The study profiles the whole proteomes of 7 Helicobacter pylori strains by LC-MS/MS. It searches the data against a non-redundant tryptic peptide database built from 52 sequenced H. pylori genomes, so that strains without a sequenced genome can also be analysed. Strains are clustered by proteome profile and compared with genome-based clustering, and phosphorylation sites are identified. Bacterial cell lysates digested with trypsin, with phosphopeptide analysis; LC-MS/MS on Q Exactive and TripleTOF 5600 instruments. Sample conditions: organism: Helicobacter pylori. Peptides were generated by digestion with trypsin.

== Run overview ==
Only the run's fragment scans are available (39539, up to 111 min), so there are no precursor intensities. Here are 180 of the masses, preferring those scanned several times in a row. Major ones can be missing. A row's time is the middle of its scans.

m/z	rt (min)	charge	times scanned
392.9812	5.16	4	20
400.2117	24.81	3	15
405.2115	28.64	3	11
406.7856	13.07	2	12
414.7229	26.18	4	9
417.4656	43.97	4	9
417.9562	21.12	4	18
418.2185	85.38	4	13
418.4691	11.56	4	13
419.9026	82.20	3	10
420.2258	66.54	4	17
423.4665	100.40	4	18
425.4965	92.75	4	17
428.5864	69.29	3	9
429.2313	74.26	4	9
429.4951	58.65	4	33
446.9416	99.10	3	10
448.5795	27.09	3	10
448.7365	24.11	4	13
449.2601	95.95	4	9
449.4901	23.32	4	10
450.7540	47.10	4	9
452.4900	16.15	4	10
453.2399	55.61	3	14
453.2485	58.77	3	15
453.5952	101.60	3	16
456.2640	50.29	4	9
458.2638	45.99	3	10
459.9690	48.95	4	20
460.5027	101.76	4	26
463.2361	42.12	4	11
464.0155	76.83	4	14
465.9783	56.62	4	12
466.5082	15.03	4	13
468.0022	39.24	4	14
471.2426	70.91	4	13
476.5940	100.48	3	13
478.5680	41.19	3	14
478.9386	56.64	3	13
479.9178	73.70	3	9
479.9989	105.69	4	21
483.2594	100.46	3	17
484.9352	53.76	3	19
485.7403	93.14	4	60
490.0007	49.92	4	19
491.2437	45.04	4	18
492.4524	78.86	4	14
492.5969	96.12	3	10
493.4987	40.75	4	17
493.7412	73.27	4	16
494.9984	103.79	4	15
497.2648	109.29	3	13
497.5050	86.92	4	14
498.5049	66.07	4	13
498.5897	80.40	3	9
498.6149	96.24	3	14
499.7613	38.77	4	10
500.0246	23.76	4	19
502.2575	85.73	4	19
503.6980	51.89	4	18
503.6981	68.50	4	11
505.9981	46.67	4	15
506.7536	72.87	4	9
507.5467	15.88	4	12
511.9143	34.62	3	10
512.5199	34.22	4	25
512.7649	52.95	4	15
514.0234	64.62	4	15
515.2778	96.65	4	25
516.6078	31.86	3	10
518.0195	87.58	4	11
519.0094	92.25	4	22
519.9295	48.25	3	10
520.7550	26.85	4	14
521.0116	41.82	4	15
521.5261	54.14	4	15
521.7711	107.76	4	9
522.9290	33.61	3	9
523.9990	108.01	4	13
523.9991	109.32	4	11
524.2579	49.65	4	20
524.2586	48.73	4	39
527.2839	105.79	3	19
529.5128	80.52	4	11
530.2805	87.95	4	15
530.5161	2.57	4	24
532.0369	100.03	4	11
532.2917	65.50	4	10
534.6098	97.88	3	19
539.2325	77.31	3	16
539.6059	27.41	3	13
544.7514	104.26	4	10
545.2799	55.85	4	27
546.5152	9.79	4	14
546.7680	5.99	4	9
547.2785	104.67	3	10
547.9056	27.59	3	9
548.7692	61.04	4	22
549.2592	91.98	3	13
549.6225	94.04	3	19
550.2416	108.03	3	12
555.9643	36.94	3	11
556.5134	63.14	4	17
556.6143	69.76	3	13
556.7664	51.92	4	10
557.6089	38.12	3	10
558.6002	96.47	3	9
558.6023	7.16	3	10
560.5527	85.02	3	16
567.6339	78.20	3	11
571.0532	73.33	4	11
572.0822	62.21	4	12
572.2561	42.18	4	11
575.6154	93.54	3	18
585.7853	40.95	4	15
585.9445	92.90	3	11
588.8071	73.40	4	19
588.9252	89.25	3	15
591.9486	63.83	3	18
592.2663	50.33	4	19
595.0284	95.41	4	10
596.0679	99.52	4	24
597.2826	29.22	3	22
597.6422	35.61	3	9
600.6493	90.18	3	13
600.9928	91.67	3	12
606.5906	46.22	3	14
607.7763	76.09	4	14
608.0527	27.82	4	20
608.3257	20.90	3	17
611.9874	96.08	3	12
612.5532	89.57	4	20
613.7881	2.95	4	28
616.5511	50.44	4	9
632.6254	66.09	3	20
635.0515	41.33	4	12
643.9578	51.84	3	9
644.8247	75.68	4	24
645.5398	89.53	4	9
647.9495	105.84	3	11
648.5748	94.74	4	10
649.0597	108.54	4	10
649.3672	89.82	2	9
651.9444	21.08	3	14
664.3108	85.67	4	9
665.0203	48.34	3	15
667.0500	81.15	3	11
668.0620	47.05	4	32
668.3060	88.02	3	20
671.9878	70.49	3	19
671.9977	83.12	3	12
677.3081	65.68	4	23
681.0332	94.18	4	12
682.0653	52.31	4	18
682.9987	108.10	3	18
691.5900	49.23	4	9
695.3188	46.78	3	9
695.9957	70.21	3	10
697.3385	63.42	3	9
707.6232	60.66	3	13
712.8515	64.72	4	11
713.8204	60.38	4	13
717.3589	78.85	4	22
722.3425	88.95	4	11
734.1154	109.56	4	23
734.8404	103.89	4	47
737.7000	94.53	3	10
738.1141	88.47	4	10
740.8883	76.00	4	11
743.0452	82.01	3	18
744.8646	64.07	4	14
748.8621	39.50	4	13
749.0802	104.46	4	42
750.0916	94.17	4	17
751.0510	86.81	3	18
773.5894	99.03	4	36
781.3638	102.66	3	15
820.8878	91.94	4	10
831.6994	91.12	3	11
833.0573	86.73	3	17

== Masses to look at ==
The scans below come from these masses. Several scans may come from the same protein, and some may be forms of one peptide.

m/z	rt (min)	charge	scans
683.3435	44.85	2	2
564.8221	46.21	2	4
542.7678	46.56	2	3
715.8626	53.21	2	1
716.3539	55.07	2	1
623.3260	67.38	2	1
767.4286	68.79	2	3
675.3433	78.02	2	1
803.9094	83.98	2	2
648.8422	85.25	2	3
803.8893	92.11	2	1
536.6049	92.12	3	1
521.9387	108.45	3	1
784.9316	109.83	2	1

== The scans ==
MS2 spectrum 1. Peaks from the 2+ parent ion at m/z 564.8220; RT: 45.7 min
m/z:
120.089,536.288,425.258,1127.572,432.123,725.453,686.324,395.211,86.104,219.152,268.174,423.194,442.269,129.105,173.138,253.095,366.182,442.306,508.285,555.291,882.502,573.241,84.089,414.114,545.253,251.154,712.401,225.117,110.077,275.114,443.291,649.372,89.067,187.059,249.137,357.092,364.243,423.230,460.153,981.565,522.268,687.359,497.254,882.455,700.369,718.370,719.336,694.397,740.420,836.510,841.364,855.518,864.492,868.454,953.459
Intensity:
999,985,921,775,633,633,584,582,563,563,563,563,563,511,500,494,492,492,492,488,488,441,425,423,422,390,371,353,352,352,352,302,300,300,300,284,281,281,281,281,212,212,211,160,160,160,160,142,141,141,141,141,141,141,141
Ion assignments: no ion series assigned
Putative peptide: no confident match

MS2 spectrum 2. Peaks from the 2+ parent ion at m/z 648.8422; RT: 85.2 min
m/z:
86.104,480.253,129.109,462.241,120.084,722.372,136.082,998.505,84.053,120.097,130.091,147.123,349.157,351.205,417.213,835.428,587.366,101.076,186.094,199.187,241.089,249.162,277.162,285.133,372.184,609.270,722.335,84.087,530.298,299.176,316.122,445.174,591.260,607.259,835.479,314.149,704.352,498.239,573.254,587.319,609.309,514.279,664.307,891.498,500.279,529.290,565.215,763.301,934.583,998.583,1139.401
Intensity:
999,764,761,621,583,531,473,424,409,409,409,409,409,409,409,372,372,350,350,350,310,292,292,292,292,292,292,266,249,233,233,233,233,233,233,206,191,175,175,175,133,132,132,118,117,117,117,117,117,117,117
Ion assignments: immonium F (120.08), y1-17 (130.09), y2-17 (277.16), b3 (299.18), int(EEG) (316.12), int(GQY) (349.16), y3 (351.21), int(IEE) (372.18), b4 (462.24), y4 (480.25), y5-18 (591.26), y5 (609.27), y6-18 (704.35), y6 (722.37), y7 (835.48), y8 (998.51)
Putative peptide: LGQYLIEEGFK (near certain, 99%)

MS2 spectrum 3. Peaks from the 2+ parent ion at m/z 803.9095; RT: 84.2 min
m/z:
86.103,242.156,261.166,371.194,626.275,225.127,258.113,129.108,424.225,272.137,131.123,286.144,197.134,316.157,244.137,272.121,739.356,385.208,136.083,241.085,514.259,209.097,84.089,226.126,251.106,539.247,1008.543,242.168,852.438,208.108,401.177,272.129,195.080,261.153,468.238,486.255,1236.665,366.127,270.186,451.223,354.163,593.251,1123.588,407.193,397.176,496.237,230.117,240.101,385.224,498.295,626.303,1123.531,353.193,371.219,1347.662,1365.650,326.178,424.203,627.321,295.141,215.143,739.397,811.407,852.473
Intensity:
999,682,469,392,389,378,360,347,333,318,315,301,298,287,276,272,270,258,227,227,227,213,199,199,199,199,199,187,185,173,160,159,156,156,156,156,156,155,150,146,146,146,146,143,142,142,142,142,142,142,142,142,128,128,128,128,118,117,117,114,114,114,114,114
Ion assignments: b2-17 (225.13), b2 (242.16), y2-17 (244.14), y2 (261.15), int(GVI) (270.19), int(DGV) (272.13), int(IDG) (286.14), b3-18 (353.19), b3-17 (354.16), int(SDY) (366.13), b3 (371.19), int(IDGV) (385.21), y3-17 (407.19), y3 (424.23), y4 (539.25), y5 (626.28), y6 (739.36), y7 (852.44), y9 (1008.54), y10 (1123.59), y11 (1236.67), y12-18 (1347.66), y12 (1365.65)
Putative peptide: IQEIDGVILSDYNK (near certain, 99%)

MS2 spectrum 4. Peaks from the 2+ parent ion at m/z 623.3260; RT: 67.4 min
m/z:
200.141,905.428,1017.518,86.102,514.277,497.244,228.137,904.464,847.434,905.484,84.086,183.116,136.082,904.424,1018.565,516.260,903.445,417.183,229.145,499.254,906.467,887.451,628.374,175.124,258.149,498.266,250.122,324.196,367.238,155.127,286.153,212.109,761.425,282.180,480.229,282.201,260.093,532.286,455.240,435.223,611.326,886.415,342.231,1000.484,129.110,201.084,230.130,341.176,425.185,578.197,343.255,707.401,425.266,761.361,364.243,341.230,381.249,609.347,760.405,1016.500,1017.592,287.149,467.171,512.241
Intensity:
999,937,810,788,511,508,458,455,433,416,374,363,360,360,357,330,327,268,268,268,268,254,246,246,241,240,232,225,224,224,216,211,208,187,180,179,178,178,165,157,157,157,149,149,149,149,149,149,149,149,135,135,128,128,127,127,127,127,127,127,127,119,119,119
Ion assignments: no ion series assigned
Putative peptide: not identified

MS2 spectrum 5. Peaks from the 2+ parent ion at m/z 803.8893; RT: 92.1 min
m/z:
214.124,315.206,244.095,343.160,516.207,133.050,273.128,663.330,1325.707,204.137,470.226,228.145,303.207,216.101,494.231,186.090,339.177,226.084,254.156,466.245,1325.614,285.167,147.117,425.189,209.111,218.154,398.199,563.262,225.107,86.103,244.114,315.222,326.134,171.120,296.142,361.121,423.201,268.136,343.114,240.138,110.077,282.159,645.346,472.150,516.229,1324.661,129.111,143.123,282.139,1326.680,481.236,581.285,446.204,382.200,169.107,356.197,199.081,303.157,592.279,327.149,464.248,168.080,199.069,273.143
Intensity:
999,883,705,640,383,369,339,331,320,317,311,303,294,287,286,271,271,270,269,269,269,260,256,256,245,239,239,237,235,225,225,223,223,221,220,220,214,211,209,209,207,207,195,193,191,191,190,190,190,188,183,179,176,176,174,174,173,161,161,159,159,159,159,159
Ion assignments: y1 (147.12), y2 (204.14), y3 (303.21), b3-18 (343.11), b3 (361.12), b4-18 (472.15)
Putative peptide: EAC(+57.02)EFANAAAAVVVGK (very likely, 90%)

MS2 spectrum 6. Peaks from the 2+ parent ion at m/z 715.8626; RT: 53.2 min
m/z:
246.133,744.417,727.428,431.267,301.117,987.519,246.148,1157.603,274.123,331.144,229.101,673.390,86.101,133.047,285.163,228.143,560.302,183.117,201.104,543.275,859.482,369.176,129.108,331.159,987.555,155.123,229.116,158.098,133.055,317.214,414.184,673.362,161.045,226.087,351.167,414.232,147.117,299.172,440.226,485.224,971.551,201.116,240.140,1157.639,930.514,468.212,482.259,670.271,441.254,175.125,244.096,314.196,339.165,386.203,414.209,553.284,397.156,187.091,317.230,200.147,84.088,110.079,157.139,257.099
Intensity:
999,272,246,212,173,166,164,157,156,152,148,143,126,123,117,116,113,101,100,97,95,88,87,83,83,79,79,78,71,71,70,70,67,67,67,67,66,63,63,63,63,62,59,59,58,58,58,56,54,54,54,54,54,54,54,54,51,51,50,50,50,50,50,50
Ion assignments: a1 (133.05), y1 (147.12), int(EN) (244.10), a2 (246.13), b2 (274.12), int(NLA) (299.17), int(GEN) (301.12), y3 (317.21), b3 (331.14), y4-17 (414.23), y4 (431.27), y5-17 (543.28), y5 (560.30), b6-17 (670.27), y6 (673.39), y7 (744.42), y9 (971.55), y11 (1157.60)
Putative peptide: C(+57.02)LGENLALENGLK (near certain, 99%)

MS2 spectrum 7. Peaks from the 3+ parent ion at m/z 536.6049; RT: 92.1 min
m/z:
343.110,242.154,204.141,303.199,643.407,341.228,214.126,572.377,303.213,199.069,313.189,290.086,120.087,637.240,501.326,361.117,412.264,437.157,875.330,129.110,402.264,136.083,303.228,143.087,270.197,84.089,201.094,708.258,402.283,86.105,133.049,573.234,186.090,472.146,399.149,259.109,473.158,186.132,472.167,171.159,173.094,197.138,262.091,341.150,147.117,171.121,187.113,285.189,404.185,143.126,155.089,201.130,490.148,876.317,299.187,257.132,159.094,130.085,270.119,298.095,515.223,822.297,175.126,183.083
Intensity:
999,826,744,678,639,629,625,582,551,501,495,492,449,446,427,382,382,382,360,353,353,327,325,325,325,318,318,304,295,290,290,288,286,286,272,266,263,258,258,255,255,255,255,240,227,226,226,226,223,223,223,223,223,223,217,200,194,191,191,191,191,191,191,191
Ion assignments: y1-17 (130.09), y1 (147.12), a2 (173.09), b2-18 (183.08), y2-17 (187.11), b2 (201.09), y2 (204.14), y3-18 (285.19), y3 (303.20), int(AAAV) (313.19), b3-18 (343.11), b3 (361.12), y4 (402.26), int(FANA) (404.19), b4-18 (472.15), b4 (490.15), y5 (501.33), y6 (572.38), b5 (637.24), y7 (643.41), b6 (708.26), b7 (822.30), b8-18 (875.33), b8-17 (876.32)
Putative peptide: EAC(+57.02)EFANAAAAVVVGK picked at isotope +1 (near certain, 98%)

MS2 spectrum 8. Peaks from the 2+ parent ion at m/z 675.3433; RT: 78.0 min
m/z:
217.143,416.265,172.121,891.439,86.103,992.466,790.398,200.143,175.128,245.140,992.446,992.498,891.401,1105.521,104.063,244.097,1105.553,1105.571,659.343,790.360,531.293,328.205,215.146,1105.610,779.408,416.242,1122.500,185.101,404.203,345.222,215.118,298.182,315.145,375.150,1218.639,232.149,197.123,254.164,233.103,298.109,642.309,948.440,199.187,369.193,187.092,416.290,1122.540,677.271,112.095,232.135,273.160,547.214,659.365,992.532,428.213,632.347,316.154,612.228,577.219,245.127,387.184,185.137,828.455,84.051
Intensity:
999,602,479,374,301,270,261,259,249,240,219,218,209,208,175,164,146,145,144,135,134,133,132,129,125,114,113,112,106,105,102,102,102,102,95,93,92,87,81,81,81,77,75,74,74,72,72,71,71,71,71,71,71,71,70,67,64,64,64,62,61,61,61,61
Ion assignments: y2-17 (215.12), a2 (217.14), y2 (232.14), b2 (245.13), y3-17 (328.21), y3 (345.22), y7-17^2+ (387.18), y4 (416.27), int(QDAI) (428.21), y5 (531.29), y6-17 (642.31), y6 (659.34), y7 (790.40), y8 (891.44), y9 (992.50), y10 (1105.57), y11 (1218.64)
Putative peptide: MIITTMQDAIGR (toss-up, 50%) or MILTTMQDAIGR (toss-up, 50%)
Leucine and isoleucine cannot be told apart here.

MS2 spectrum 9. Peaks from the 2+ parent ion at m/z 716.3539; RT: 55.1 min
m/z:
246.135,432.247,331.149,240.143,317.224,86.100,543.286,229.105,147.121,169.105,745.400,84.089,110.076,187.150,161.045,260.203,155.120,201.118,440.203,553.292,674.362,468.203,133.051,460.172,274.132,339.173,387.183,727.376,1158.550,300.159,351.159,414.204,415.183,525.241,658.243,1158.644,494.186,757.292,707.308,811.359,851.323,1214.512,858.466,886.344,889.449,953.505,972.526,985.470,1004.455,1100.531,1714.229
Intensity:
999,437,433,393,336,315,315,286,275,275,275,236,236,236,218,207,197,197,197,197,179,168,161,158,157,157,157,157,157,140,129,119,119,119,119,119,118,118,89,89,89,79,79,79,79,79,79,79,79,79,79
Against scan 6, this peptide measures about 0.98 Da heavier. The peaks in common include scan 6's b3. Shifted by that mass: scan 6's y4 to 432.25, y6 to 674.36, y7 to 745.40, y9 to 972.53.
Ion assignments: a2 (246.14), y2 (260.20), b2 (274.13), int(LGE) (300.16), y3 (317.22), b3 (331.15), int(LGEN) (414.20), int(LEN(+0.98)G) (415.18), y4 (432.25), b4 (460.17), y5-18 (543.29), y6 (674.36), y7-18 (727.38), y7 (745.40), y8 (858.47), y9 (972.53), y11 (1158.64)
Putative peptide: C(+57.02)LGENLALEN(+0.98)GLK (near certain, 99%)

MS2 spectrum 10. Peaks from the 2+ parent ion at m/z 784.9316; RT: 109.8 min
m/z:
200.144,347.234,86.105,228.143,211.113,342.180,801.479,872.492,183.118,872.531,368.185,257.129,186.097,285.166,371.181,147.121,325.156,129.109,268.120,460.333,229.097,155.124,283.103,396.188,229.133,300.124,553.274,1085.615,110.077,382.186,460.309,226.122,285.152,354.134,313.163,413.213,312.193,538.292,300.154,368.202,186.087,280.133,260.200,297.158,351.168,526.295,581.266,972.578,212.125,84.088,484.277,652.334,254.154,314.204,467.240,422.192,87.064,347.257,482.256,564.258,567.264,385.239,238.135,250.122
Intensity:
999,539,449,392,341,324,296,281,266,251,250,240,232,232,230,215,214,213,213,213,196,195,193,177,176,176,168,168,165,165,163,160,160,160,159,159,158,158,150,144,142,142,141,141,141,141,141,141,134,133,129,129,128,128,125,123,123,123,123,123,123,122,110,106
Ion assignments: int(GGA) (186.09), a2 (200.14), b2-17 (211.11), b2 (228.14), int(AAN) (257.13), y2 (260.20), b3-17 (268.12), b3 (285.15), int(LIS) (314.20), b4-17 (325.16), b4 (342.18), y3 (347.23), b5-17 (396.19), b5 (413.21), y4 (460.31), b6-17 (467.24), b7-17 (581.27), y7 (801.48), y8 (872.53), y10 (1085.62)
Putative peptide: NLGGAANVANNLISLK (near certain, 99%)

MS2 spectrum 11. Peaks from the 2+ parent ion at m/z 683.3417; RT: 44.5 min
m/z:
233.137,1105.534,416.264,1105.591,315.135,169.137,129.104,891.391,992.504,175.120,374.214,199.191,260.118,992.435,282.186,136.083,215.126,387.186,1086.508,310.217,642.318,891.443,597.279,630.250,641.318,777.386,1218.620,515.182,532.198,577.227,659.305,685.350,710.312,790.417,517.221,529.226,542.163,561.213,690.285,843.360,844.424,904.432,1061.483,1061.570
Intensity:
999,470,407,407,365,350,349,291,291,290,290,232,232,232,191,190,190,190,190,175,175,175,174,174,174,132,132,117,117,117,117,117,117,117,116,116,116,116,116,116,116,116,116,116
Ion assignments: y1 (175.12), a2 (233.14), b3-64 (310.22), int(QDA) (315.14), b3 (374.21), y7-17^2+ (387.19), y4 (416.26), y6-18 (641.32), y6-17 (642.32), y7 (790.42), y8 (891.44), y9 (992.50), y10 (1105.59), y11 (1218.62)
Putative peptide: M(+15.99)IITTMQDAIGR (toss-up, 50%) or M(+15.99)ILTTMQDAIGR (toss-up, 50%)
Leucine and isoleucine cannot be told apart here.

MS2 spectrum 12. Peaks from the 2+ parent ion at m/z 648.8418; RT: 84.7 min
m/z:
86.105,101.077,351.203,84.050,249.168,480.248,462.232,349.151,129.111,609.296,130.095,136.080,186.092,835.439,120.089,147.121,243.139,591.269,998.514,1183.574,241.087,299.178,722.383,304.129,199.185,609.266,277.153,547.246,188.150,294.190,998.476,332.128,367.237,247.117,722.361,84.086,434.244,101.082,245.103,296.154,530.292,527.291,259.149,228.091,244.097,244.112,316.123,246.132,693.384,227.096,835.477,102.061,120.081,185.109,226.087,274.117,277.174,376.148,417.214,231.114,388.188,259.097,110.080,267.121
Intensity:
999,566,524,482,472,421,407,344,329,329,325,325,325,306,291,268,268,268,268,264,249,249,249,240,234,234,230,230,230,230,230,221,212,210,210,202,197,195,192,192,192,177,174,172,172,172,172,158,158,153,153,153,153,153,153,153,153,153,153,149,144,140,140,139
Same precursor as scan 2. Recurring here: that scan's b3, b4, y3, y4, y6 and y8.
Ion assignments: immonium F (120.08), y2-17 (277.15), y2 (294.19), y5-18^2+ (296.15), b3 (299.18), int(GQY) (349.15), y3 (351.20), a4 (434.24), b4 (462.23), y4 (480.25), y5-18 (591.27), y5 (609.30), y6 (722.36), y7 (835.44), y8 (998.51), y10 (1183.57)
Putative peptide: LGQYLIEEGFK (near certain, 99%)

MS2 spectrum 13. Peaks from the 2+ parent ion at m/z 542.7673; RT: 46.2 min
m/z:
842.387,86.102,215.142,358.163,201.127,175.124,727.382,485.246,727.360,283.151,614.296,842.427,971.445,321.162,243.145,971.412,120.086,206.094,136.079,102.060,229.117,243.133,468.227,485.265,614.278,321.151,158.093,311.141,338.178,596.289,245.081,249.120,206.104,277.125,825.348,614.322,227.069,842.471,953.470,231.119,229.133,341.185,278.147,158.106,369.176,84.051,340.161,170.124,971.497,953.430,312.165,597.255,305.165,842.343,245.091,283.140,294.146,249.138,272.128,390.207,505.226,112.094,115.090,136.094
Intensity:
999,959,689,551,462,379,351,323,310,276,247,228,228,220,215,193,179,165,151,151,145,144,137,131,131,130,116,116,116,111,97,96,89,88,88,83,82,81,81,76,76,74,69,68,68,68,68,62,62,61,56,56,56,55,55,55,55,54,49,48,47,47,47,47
Ion assignments: y1-17 (158.09), y1 (175.12), int(DI-28) (201.13), a2 (215.14), int(ED-18) (227.07), int(DI) (229.12), b2 (243.13), int(ED) (245.08), int(FY-28) (283.14), int(FY) (311.14), y2-17 (321.15), y2 (338.18), b3-18 (340.16), b3 (358.16), int(IEF) (390.21), y3-17 (468.23), y3 (485.25), int(DIEF) (505.23), y4-18 (596.29), y4-17 (597.26), y4 (614.30), y5 (727.38), y6-17 (825.35), y6 (842.39), y7-18 (953.43), y7 (971.45)
Putative peptide: LEDIEFYR (near certain, 99%)

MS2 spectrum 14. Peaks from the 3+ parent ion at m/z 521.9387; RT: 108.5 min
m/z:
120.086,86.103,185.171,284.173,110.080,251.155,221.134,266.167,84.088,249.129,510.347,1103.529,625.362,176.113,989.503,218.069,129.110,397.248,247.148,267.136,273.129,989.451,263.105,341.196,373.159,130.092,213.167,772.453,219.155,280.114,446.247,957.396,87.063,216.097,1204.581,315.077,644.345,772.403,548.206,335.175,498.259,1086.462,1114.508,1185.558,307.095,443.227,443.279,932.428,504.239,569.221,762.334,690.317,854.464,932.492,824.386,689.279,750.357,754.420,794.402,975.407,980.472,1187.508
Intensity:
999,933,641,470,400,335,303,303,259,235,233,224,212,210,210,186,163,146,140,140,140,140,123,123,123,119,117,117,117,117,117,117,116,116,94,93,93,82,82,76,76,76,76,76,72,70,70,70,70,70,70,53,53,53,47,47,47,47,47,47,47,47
Ion assignments: y1-17 (130.09), a2 (185.17), b2 (213.17), y2-18 (266.17), y2-17 (267.14), y2 (284.17), y3 (397.25), b4-18 (443.28), y4 (510.35), y5 (625.36), y6-18 (754.42), y6 (772.45), y7 (932.49), y8 (989.50), y9-17 (1086.46), y9 (1103.53), y10-17 (1187.51), y10 (1204.58)
Putative peptide: IVFTNGC(+57.02)FDILHK (toss-up, 50%) or IVFTNGC(+57.02)FDLLHK (toss-up, 50%)
Leucine and isoleucine cannot be told apart here.

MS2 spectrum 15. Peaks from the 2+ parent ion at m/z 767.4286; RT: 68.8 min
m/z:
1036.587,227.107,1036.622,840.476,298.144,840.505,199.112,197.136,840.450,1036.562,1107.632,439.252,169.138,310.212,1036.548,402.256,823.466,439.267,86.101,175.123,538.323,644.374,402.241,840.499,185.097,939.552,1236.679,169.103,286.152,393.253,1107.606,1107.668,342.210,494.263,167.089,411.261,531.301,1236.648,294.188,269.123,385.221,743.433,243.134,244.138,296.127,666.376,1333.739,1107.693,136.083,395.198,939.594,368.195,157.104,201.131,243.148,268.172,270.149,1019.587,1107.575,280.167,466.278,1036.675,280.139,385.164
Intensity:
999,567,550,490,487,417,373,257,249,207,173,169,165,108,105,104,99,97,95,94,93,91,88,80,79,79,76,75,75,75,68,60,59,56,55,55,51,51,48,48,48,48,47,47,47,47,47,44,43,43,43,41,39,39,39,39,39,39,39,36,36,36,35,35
Ion assignments: y1 (175.12), b2 (201.13), b3-18 (280.17), y2-17 (286.15), y3-17 (385.22), y3 (402.24), y4 (531.30), y5 (644.37), y6 (743.43), y7-17 (823.47), y7 (840.50), y8 (939.55), y9-17 (1019.59), y9 (1036.62), y10 (1107.67), y11 (1236.68), y12 (1333.74)
Putative peptide: LSPEAPVPVLEVQR (near certain, 99%)

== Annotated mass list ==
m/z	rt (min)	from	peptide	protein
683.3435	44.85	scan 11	M(+15.99)IITTMQDAIGR (I or L uncertain)	cysM
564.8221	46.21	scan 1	unassigned	-
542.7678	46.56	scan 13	LEDIEFYR	nadA
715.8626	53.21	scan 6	C(+57.02)LGENLALENGLK	nadA
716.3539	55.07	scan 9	C(+57.02)LGENLALEN(+0.98)GLK	nadA
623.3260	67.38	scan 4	unassigned	-
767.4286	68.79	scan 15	LSPEAPVPVLEVQR	rfaE1
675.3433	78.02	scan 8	MIITTMQDAIGR (I or L uncertain)	cysM
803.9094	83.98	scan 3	IQEIDGVILSDYNK	rfaE1
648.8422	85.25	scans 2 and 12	LGQYLIEEGFK	a variant or close relative of cysM
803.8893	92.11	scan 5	EAC(+57.02)EFANAAAAVVVGK	rfaE1
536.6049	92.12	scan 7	EAC(+57.02)EFANAAAAVVVGK picked at isotope +1	rfaE1
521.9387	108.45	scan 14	IVFTNGC(+57.02)FDILHK (I or L uncertain)	rfaE1
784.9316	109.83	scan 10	NLGGAANVANNLISLK	rfaE1

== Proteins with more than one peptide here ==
- Scans 2, 8, 11 and 12: 2 peptides of Cysteine synthase (cysM, P56067) or of its close relatives.
- Scans 3, 5, 7, 10, 14 and 15: 5 peptides of Bifunctional protein HldE (rfaE1, A0ABD7CCD4). These scans cover residues 23-36, 40-55, 135-148, 278-293 and 332-344 of its 463 residues.
- Scans 6, 9 and 13: 2 peptides of Quinolinate synthase (nadA, Q9ZJN1). These scans cover residues 162-174 and 206-213 of its 336 residues.